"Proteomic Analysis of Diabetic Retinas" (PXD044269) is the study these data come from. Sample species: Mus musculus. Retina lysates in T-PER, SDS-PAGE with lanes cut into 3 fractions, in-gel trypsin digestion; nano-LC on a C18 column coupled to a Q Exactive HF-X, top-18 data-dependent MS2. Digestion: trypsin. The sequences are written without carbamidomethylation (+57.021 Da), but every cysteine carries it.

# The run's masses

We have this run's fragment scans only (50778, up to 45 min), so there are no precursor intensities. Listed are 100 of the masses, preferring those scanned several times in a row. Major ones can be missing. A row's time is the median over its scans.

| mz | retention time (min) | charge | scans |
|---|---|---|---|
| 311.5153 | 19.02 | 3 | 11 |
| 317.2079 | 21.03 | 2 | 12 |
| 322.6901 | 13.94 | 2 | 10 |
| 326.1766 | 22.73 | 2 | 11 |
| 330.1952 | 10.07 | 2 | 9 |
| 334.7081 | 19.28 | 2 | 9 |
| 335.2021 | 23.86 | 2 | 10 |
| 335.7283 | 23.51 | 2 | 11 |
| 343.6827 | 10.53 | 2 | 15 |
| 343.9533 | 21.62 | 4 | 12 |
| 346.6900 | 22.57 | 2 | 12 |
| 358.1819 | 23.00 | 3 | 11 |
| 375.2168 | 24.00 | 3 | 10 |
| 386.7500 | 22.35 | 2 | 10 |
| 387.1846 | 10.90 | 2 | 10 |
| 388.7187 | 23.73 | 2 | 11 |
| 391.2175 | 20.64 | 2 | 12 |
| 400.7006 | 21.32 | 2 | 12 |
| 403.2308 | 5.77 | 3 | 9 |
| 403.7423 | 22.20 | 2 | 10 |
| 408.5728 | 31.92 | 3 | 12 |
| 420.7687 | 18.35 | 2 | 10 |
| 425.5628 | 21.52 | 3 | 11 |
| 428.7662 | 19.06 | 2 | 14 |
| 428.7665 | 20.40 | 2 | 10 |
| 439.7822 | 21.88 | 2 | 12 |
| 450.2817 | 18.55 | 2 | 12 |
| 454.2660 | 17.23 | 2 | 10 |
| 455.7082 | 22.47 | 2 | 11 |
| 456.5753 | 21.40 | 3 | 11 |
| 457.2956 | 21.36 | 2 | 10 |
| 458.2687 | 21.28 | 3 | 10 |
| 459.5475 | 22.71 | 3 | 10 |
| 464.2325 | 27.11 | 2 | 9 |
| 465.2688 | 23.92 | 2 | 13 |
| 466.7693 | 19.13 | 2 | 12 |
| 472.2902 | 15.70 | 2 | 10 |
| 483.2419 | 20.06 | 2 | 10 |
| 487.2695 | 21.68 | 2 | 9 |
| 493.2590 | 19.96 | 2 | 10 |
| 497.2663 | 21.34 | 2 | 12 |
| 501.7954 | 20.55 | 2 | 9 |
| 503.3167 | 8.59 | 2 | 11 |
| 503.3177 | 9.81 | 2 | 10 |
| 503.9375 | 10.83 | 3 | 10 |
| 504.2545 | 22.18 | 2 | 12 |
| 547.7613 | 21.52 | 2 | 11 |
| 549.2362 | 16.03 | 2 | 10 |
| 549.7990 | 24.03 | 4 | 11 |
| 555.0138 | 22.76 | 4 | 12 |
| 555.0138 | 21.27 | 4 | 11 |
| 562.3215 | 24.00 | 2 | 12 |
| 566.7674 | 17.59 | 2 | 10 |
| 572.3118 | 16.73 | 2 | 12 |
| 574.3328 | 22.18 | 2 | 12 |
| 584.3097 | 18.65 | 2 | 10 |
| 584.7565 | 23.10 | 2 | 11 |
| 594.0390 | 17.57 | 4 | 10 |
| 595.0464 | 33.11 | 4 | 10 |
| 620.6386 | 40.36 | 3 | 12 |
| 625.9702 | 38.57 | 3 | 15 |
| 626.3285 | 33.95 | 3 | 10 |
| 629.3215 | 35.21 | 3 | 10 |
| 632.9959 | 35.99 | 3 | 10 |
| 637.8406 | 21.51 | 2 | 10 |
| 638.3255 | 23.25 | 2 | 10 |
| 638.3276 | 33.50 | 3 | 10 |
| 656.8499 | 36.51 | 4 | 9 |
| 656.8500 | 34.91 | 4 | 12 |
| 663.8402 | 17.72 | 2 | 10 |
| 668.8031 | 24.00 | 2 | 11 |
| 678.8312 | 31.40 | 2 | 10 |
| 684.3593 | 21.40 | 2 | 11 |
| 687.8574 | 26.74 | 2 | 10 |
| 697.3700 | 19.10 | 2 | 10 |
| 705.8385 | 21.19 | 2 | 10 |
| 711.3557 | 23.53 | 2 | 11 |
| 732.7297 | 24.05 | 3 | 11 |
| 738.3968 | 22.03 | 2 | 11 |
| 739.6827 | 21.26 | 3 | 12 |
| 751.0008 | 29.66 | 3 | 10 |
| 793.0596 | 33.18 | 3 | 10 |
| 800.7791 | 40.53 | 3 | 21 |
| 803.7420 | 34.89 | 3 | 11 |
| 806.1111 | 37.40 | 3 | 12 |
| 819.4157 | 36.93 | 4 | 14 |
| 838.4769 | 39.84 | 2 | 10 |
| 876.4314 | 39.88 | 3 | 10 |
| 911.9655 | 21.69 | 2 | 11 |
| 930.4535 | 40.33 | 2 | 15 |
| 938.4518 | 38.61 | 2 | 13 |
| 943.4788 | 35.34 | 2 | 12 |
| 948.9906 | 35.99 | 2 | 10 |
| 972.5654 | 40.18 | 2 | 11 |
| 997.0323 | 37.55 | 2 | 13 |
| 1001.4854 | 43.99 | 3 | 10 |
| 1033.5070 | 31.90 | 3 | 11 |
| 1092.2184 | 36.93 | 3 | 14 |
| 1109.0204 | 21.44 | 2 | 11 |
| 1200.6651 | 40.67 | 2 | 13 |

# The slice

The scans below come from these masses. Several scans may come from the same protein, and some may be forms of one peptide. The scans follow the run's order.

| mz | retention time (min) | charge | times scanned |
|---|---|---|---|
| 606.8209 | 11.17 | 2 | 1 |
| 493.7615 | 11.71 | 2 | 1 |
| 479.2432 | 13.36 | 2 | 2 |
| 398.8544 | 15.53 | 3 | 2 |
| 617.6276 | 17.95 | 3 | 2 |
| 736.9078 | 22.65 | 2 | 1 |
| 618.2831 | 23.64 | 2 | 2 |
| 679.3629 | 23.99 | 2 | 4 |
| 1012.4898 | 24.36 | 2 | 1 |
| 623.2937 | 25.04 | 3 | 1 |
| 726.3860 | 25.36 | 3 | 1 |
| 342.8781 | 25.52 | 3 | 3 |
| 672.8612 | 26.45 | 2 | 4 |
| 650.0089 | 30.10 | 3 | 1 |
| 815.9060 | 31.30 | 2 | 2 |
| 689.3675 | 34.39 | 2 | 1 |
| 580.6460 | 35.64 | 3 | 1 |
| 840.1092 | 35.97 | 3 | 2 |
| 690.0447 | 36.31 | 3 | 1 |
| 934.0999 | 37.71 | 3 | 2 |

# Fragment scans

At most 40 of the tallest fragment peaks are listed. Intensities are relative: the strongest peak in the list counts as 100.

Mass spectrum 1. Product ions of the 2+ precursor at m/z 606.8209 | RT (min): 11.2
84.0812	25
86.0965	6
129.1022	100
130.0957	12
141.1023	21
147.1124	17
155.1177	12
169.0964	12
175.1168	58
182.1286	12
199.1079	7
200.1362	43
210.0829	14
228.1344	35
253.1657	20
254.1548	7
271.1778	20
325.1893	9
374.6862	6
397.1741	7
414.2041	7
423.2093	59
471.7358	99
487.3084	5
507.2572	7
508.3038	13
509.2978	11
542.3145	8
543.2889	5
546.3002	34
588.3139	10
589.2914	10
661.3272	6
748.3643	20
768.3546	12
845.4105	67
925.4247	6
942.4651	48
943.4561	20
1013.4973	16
Top hit: AKAPPSDKQDR 0.99
Source protein: Heat shock 70 kDa protein 4L (Hspa4l, P48722)
Labelled peaks: imm K-NH3 (84.0812), internal AP-CO (141.1023), internal AP (169.0964), y1 (175.1168), b2-H2O (182.1286), b2 (200.1362), b3-H2O (253.1657), b3-NH3 (254.1548), b3 (271.1778), y6^2 (374.6862), internal PPSD (397.1741), y7-H2O^2 (414.2041), y7^2 (423.2093), y8^2 (471.7358), y9^2 (507.2572), y4 (546.3002), y5 (661.3272), y6 (748.3643), y7 (845.4105), y8-NH3 (925.4247), y8 (942.4651), y9 (1013.4973)

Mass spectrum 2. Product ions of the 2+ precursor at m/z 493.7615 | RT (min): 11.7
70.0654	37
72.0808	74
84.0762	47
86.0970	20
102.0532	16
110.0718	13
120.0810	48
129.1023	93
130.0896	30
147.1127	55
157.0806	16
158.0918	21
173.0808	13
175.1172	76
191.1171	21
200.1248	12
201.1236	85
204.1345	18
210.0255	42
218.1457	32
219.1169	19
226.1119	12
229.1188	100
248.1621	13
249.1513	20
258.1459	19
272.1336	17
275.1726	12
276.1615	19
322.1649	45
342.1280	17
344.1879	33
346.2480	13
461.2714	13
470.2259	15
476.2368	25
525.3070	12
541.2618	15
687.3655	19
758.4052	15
Top hit: VEAPEDKAK 0.99
Source protein: Heat shock 70 kDa protein 4L (Hspa4l, P48722)
Labelled peaks: imm P (70.0654), imm V (72.0808), y1-H2O (129.1023), y1 (147.1127), a2 (201.1236), b2 (229.1188), internal PED (342.1280), y6^2 (344.1879), y3 (346.2480), y4 (461.2714), internal PEDK (470.2259), internal PEDKA (541.2618), y6 (687.3655), y7 (758.4052)

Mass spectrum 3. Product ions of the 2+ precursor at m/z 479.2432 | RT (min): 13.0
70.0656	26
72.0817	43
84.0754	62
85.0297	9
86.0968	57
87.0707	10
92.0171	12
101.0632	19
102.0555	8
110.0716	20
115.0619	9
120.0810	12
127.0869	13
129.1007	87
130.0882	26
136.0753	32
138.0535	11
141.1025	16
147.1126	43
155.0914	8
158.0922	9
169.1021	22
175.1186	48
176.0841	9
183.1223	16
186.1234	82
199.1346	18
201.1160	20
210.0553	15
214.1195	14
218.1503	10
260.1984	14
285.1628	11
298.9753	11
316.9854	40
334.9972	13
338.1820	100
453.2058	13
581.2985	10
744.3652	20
Top hit: NVYKDYR 0.99
Source protein: Dynamin-1 (Dnm1, P39053) (or a close relative)
Labelled peaks: imm V (72.0817), imm Y (136.0753), y1-NH3 (158.0922), y1 (175.1186), a2 (186.1234), b2 (214.1195), y2 (338.1820), y3 (453.2058), y4 (581.2985), y5 (744.3652)

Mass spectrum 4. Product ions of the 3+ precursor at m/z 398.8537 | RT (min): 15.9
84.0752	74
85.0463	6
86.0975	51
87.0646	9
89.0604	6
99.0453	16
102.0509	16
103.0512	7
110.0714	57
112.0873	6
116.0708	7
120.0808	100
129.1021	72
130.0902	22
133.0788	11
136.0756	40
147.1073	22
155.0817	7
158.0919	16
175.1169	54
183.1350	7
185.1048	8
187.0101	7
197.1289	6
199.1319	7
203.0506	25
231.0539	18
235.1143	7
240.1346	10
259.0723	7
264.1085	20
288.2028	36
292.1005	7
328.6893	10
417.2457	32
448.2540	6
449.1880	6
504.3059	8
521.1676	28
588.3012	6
Top hit: M[+15.9949]E[-18.0106]FDEKELR 0.55; else M[+15.9949]EFDE[-18.0106]KELR 0.20; else M[+15.9949]EFD[-18.0106]EKELR 0.15; else something else 0.10
Positional isomers that this scan does not fully resolve.
Source protein: Dynamin-1 (Dnm1, P39053)
Labelled peaks (first sequence): imm L/I (86.0975), imm R-NH3 (112.0873), imm F (120.0808), y1-NH3 (158.0919), y1 (175.1169), b2 (259.0723), y2 (288.2028), y5-H2O^2 (328.6893), y3 (417.2457), b4 (521.1676)

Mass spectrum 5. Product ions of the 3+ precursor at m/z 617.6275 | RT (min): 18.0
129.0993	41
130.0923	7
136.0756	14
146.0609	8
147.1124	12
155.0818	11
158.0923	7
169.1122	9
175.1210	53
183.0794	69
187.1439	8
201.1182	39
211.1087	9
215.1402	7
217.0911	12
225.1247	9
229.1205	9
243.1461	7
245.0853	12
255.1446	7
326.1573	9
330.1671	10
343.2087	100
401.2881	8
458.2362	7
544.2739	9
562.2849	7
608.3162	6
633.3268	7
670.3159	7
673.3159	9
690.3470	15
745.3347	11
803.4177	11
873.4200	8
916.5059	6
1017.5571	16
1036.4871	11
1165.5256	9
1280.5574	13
Top hit: EVDEYKNFRPDDPAR 0.99
Source protein: Dynamin-1 (Dnm1, P39053)
Labelled peaks: imm Y (136.0756), y1-NH3 (158.0923), y1 (175.1210), b2-H2O (211.1087), b2 (229.1205), y3 (343.2087), y4 (458.2362), y9^2 (544.2739), y10^2 (608.3162), y6 (670.3159)

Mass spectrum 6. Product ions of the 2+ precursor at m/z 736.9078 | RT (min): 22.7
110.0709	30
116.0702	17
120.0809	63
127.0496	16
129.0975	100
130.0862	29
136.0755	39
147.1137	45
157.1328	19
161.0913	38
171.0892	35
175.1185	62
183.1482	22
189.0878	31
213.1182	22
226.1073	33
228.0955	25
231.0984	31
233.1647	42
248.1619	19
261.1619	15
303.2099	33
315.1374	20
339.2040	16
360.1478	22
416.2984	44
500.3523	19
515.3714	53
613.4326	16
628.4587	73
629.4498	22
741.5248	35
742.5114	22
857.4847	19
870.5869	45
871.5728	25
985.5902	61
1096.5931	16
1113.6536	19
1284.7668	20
Top hit: TSGNQDEILVIRK 0.99
Source protein: Dynamin-1 (Dnm1, P39053)
Labelled peaks: y1-NH3 (130.0862), y1 (147.1137), a2 (161.0913), b2 (189.0878), b3-H2O (228.0955), y2 (303.2099), b4 (360.1478), y3 (416.2984), y4 (515.3714), y5 (628.4587), y6 (741.5248), y7 (870.5869), y8 (985.5902), y9 (1113.6536)

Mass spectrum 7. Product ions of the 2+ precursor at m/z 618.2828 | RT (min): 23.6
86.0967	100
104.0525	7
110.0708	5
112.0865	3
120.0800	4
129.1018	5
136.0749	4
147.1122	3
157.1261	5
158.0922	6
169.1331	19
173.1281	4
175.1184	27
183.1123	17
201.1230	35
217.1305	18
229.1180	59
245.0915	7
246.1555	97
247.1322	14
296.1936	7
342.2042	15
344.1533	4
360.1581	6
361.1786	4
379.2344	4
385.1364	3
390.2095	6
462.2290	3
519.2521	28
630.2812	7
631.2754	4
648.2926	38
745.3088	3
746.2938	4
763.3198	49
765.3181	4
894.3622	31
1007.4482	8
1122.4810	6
Top hit: LDLMDEGTDAR 0.99
Source protein: Dynamin-1 (Dnm1, P39053) (or a close relative)
Labelled peaks: imm L/I (86.0967), imm M (104.0525), imm R-NH3 (112.0865), y1-NH3 (158.0922), y1 (175.1184), a2 (201.1230), b2 (229.1180), y2 (246.1555), b3 (342.2042), y3-NH3 (344.1533), internal DLM (360.1581), y3 (361.1786), y4 (462.2290), y5 (519.2521), y6-H2O (630.2812), y6 (648.2926), y7-H2O (745.3088), y7-NH3 (746.2938), y7 (763.3198), y8 (894.3622), y9 (1007.4482), y10 (1122.4810)

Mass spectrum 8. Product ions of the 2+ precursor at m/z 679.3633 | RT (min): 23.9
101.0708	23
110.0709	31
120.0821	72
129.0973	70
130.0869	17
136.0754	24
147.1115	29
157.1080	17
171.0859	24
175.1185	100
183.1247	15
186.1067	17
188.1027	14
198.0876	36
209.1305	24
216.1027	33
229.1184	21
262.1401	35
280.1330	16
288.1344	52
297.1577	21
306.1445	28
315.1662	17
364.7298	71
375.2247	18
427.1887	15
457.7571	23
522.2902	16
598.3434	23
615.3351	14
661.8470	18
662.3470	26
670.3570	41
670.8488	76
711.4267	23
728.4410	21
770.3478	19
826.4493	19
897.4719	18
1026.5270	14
Top hit: QSVEADINGLRR 0.85; else something else 0.15
Source protein: Keratin, type I cytoskeletal 10 (KRT10, P13645, Homo sapiens) (or a close relative), a common contaminant
Labelled peaks: a1 (101.0708), y1-H2O (157.1080), y1 (175.1185), a2 (188.1027), b2-H2O (198.0876), internal VE (229.1184), b3-H2O (297.1577), b3 (315.1662), y6^2 (364.7298), b4-NH3 (427.1887), y8^2 (457.7571), y9^2 (522.2902), y5-NH3 (598.3434), y11^2 (615.3351), parent-H2O^2 (670.3570), parent-NH3^2 (670.8488), y6-NH3 (711.4267), y6 (728.4410), y7-NH3 (826.4493), y9-NH3 (1026.5270)

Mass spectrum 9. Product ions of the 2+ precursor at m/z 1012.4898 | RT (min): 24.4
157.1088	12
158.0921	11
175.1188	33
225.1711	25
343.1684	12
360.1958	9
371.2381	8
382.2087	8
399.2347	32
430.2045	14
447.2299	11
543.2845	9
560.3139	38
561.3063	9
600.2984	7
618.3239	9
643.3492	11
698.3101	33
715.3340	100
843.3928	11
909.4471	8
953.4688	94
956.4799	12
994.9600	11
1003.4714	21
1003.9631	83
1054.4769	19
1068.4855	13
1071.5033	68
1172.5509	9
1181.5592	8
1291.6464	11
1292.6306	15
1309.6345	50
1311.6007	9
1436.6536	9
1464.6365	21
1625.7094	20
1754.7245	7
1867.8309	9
Top hit: RIEGSGDQIDTYELSGGAR 0.99
Source protein: Dynamin-1 (Dnm1, P39053)
Labelled peaks: y1-H2O (157.1088), y1-NH3 (158.0921), y1 (175.1188), y4-NH3 (343.1684), y4 (360.1958), a3 (371.2381), b3-NH3 (382.2087), b3 (399.2347), y5-NH3 (430.2045), y5 (447.2299), b5 (543.2845), y6 (560.3139), b6 (600.2984), b7-NH3 (698.3101), b7 (715.3340), b8 (843.3928), y9 (953.4688), b9 (956.4799), parent-H2O^2 (1003.4714), parent-NH3^2 (1003.9631), b10-NH3 (1054.4769), y10 (1068.4855), b10 (1071.5033), b11 (1172.5509), y11 (1181.5592), y12-H2O (1291.6464), y12-NH3 (1292.6306), y12 (1309.6345), a13 (1436.6536), b13 (1464.6365), y16 (1625.7094), y18 (1867.8309)

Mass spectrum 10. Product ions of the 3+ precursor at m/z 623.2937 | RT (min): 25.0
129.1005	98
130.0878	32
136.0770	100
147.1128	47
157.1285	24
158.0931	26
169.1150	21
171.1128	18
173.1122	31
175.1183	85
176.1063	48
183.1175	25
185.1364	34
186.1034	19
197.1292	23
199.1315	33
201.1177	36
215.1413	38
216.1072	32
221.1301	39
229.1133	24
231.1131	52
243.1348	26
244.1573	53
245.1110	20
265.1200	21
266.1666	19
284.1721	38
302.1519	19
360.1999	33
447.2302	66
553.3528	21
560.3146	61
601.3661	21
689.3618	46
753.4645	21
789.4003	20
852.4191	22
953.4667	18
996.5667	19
Relative to scan 9, the neutral mass is about 156.11 Da lighter. The peaks in common include scan 9's y1, y4, y5, y6 and y9. Moved by the same mass: scan 9's b3 to 243.1348 (b2 here).
Top hit: IEGSGDQIDTYELSGGAR 0.90
Source protein: Dynamin-1 (Dnm1, P39053)
Labelled peaks: imm Y (136.0770), y1-NH3 (158.0931), y1 (175.1183), a2 (215.1413), b2 (243.1348), y4 (360.1999), y5 (447.2302), y6 (560.3146), y7 (689.3618), y8 (852.4191), y9 (953.4667)

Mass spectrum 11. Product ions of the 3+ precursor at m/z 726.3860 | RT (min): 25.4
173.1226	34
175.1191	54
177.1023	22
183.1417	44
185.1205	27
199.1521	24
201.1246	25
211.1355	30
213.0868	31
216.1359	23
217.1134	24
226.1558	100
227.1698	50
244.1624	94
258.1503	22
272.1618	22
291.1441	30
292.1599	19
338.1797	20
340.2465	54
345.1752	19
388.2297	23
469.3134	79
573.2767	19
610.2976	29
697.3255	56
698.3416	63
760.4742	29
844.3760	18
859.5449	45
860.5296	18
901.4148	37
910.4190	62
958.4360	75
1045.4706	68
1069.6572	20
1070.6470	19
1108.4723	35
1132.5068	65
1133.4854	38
Top hit: SKELDNFCNPIVYKPKPK 0.90
Source protein: Heat shock 70 kDa protein 4L (Hspa4l, P48722)
Labelled peaks: b2 (216.1359), y2-H2O (226.1558), y2 (244.1624), b3 (345.1752), y4 (469.3134), b5 (573.2767), y6 (760.4742), y7 (859.5449), y9 (1069.6572), b9 (1108.4723)

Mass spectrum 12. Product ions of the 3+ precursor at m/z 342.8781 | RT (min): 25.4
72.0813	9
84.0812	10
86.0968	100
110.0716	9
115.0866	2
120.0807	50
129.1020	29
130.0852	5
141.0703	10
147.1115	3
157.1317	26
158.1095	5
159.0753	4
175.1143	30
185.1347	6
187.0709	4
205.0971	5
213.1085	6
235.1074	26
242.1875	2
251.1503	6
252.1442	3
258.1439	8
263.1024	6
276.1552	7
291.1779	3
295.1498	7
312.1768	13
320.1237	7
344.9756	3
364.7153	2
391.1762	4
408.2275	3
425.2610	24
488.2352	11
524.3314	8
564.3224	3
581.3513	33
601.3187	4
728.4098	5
Top hit: no confident match

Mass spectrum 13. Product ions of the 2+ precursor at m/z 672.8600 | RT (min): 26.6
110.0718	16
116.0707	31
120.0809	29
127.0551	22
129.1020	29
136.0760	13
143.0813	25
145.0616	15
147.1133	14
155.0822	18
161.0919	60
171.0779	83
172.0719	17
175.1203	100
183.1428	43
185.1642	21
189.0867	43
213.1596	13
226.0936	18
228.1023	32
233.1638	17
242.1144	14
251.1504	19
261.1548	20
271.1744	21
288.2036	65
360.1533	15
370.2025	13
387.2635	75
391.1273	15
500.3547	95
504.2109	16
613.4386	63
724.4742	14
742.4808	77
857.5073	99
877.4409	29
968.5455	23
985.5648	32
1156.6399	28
Against scan 6, the neutral mass is about 128.10 Da lighter. Shared peaks include scan 6's b2 and b4. Shifted by that mass: that scan's y2 to 175.1203 (y1 here), y3 to 288.2036 (y2 here), y5 to 500.3547 (y4 here), y6 to 613.4386 (y5 here), y7 to 742.4808 (y6 here).
Top hit: TSGNQDEILVIR 0.99
Source protein: Dynamin-1 (Dnm1, P39053)
Labelled peaks: internal SG (145.0616), a2 (161.0919), b2-H2O (171.0779), internal GN (172.0719), y1 (175.1203), internal LV-CO (185.1642), b2 (189.0867), internal LV (213.1596), y2-NH3 (271.1744), y2 (288.2036), b4 (360.1533), y4 (500.3547), y5 (613.4386), y6-H2O (724.4742), y6 (742.4808), y7 (857.5073), y8-NH3 (968.5455), y8 (985.5648), y10 (1156.6399)

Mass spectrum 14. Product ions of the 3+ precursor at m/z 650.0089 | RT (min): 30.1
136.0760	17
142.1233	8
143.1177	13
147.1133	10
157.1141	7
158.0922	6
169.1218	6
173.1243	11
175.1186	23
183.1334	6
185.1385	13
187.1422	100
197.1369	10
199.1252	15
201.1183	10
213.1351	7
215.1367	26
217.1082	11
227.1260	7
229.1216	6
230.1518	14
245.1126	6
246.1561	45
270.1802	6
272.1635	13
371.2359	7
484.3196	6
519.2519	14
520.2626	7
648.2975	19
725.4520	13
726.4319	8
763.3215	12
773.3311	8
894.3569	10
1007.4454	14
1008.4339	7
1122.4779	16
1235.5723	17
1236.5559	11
Compared with scan 7, this peptide measures about 712.45 Da heavier. Shared peaks include that scan's y1, y2, y5, y6, y7, y8, y9 and y10.
Top hit: TIGVITKLDLMDEGTDAR 0.99
Source protein: Dynamin-1 (Dnm1, P39053) (or a close relative)
Labelled peaks: y1-NH3 (158.0922), y1 (175.1186), a2 (187.1422), b2 (215.1367), internal TK (230.1518), y2 (246.1561), internal IGV (270.1802), b3 (272.1635), b4 (371.2359), b5 (484.3196), y5 (519.2519), y6 (648.2975), y7 (763.3215), y8 (894.3569), y9 (1007.4454), y10 (1122.4779), y11 (1235.5723)

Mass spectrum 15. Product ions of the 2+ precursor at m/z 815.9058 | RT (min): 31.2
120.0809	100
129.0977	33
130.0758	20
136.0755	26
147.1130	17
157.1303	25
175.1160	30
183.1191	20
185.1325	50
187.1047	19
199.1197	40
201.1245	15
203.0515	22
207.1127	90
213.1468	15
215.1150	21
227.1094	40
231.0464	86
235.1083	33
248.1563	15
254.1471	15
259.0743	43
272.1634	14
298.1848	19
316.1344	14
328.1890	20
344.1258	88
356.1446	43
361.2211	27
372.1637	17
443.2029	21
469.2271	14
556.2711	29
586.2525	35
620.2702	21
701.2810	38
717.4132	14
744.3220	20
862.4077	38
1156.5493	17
Top hit: SFFPEEISSM[+15.9949]VLTK 0.60; else something else 0.40
Source protein: Heat shock 70 kDa protein 1A (Hspa1a, Q61696) (or a close relative), if the peptide is right
Labelled peaks: imm F (120.0809), y1 (147.1130), a2 (207.1127), b2 (235.1083), y2 (248.1563), internal PEE (356.1446), internal PEEI (469.2271), y7-CH4SO (717.4132)

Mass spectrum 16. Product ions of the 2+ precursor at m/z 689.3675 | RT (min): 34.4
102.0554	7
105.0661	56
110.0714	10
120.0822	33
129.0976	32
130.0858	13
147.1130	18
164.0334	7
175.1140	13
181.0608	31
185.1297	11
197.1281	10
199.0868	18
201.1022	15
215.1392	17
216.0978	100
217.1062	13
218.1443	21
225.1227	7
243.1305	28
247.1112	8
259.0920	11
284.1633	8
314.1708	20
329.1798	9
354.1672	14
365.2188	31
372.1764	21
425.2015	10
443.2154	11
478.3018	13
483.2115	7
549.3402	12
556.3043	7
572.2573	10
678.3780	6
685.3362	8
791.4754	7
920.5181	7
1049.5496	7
Top hit: SQLEELEALFAK 0.99
Source protein: Cone-rod homeobox protein (Crx, O54751)
Labelled peaks: imm E (102.0554), imm F (120.0822), y1-NH3 (130.0858), y1 (147.1130), b2 (216.0978), internal LEA (314.1708), b3 (329.1798), internal LEE-H2O (354.1672), y3 (365.2188), internal LEE (372.1764), internal ELEA (443.2154), y4 (478.3018), y5 (549.3402), y6 (678.3780), y7 (791.4754), y8 (920.5181), y9 (1049.5496)

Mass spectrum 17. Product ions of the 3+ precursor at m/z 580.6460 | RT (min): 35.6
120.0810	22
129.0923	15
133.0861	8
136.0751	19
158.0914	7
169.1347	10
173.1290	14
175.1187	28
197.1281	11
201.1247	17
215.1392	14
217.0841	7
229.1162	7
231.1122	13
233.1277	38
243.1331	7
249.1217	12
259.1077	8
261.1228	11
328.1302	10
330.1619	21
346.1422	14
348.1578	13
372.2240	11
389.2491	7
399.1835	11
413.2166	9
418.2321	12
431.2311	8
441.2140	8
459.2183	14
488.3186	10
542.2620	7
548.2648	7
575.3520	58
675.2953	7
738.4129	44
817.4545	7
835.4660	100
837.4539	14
Top hit: EFSITDLVPYSVTLR 0.90
Source protein: Heat shock 70 kDa protein 4L (Hspa4l, P48722)
Labelled peaks: imm F (120.0810), imm Y (136.0751), y1-NH3 (158.0914), internal VP-CO (169.1347), internal SI-CO (173.1290), y1 (175.1187), internal VP (197.1281), internal SI (201.1247), internal IT (215.1392), internal DL (229.1162), internal PY-CO (233.1277), a2 (249.1217), b2-H2O (259.1077), internal PY (261.1228), b3-H2O (346.1422), internal PYS (348.1578), y3-NH3 (372.2240), y3 (389.2491), y7^2 (418.2321), b4-H2O (459.2183), y4 (488.3186), y5 (575.3520), b6-H2O (675.2953), y6 (738.4129), y7-H2O (817.4545), y7 (835.4660)

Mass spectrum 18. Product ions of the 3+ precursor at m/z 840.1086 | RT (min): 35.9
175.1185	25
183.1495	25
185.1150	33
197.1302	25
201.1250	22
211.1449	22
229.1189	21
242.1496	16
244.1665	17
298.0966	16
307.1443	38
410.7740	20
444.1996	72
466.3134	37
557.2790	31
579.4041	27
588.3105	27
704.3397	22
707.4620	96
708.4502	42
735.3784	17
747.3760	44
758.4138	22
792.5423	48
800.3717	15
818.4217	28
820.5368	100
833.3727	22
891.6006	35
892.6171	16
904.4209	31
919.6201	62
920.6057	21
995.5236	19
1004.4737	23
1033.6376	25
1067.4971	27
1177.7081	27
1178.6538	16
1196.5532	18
Top hit: RPLVLQLVNSTTEYAEFLHCK 0.99
Source protein: Dynamin-1 (Dnm1, P39053)
Labelled peaks: b3-H2O^2 (175.1185), internal PL-CO (183.1495), internal PL (211.1449), internal LQ (242.1496), internal HC (298.0966), y2 (307.1443), b7^2 (410.7740), y3 (444.1996), b4 (466.3134), y4 (557.2790), b5 (579.4041), b6 (707.4620), a7 (792.5423), y13^2 (800.3717), b7 (820.5368), y7 (904.4209), b8 (919.6201), b9 (1033.6376), y8 (1067.4971), y9 (1196.5532)

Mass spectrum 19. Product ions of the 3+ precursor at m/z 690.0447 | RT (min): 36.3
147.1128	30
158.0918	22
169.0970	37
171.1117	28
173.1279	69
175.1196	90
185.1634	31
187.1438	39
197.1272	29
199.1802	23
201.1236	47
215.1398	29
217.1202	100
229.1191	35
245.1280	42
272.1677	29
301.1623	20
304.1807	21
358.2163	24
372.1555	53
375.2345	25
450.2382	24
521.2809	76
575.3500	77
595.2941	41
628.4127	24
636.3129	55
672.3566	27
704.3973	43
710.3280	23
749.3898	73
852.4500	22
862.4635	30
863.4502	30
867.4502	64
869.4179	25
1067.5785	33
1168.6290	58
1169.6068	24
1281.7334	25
Top hit: LTSELDKLTSLYESLSLR 0.90
Source protein: Serine/threonine-protein kinase MRCK alpha (Cdc42bpa, Q3UU96)
Labelled peaks: y1-NH3 (158.0918), y1 (175.1196), a2 (187.1438), b2-H2O (197.1272), b2 (215.1398), y3 (375.2345), y5 (575.3500), y6 (704.3973), y7 (867.4502), y9 (1067.5785), y10 (1168.6290)

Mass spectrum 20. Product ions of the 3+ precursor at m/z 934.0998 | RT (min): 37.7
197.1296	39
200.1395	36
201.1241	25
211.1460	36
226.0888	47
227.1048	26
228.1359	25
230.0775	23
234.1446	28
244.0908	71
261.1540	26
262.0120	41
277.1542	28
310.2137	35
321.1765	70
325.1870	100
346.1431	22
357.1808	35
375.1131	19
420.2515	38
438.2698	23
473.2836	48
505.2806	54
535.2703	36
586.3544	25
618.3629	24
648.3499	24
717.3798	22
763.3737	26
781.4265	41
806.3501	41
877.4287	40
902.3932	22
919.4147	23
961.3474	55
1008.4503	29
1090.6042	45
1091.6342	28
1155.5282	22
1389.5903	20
Top hit: LM[+15.9949]SANASDLPLNIECFMNDLDVSSK 0.90
Source protein: Heat shock 70 kDa protein 4L (Hspa4l, P48722)
Labelled peaks: b2-CH4SO (197.1296), y2 (234.1446), y3 (321.1765), internal PLN (325.1870), y4 (420.2515), internal LPLN (438.2698), y5 (535.2703), y6 (648.3499), y7 (763.3737), b8 (806.3501), y8 (877.4287), b9-NH3 (902.3932), b9 (919.4147), y9 (1008.4503), y10 (1155.5282)

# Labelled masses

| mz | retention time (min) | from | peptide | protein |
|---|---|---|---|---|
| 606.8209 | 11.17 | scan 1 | AKAPPSDKQDR | Hspa4l |
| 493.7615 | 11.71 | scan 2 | VEAPEDKAK | Hspa4l |
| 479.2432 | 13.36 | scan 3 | NVYKDYR | Dnm1 (or a close relative) |
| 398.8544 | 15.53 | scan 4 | M[+15.9949]E[-18.0106]FDEKELR (site uncertain) | Dnm1 |
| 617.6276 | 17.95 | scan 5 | EVDEYKNFRPDDPAR | Dnm1 |
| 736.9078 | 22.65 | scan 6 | TSGNQDEILVIRK | Dnm1 |
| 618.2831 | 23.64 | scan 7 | LDLMDEGTDAR | Dnm1 (or a close relative) |
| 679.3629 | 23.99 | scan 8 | QSVEADINGLRR | KRT10 of Homo sapiens (or a close relative), a contaminant |
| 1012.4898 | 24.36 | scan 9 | RIEGSGDQIDTYELSGGAR | Dnm1 |
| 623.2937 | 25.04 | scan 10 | IEGSGDQIDTYELSGGAR | Dnm1 |
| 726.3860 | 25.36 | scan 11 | SKELDNFCNPIVYKPKPK | Hspa4l |
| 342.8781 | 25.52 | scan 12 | unassigned | - |
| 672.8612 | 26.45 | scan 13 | TSGNQDEILVIR | Dnm1 |
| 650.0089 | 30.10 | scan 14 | TIGVITKLDLMDEGTDAR | Dnm1 (or a close relative) |
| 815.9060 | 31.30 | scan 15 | SFFPEEISSM[+15.9949]VLTK (uncertain) | Hspa1a (or a close relative), if the peptide is right |
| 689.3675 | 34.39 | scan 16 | SQLEELEALFAK | Crx |
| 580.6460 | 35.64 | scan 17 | EFSITDLVPYSVTLR | Hspa4l |
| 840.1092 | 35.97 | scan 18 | RPLVLQLVNSTTEYAEFLHCK | Dnm1 |
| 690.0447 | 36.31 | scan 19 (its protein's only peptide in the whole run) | LTSELDKLTSLYESLSLR | Cdc42bpa (rests on one peptide) |
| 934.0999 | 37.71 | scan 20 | LM[+15.9949]SANASDLPLNIECFMNDLDVSSK | Hspa4l |

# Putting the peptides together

- Scans 1, 2, 11, 17 and 20: 5 peptides of Heat shock 70 kDa protein 4L (Hspa4l, P48722). These scans cover residues 276-300, 391-405, 557-567 and 775-801 of its 838 residues.
- Scans 3, 4, 5, 6, 7, 9, 10, 13, 14 and 18: 10 peptides of Dynamin-1 (Dnm1, P39053). These scans cover residues 67-87, 200-217, 310-324, 343-361, 377-385, 511-523 and 595-601 of its 867 residues. 3 of the peptides could also come from a close relative.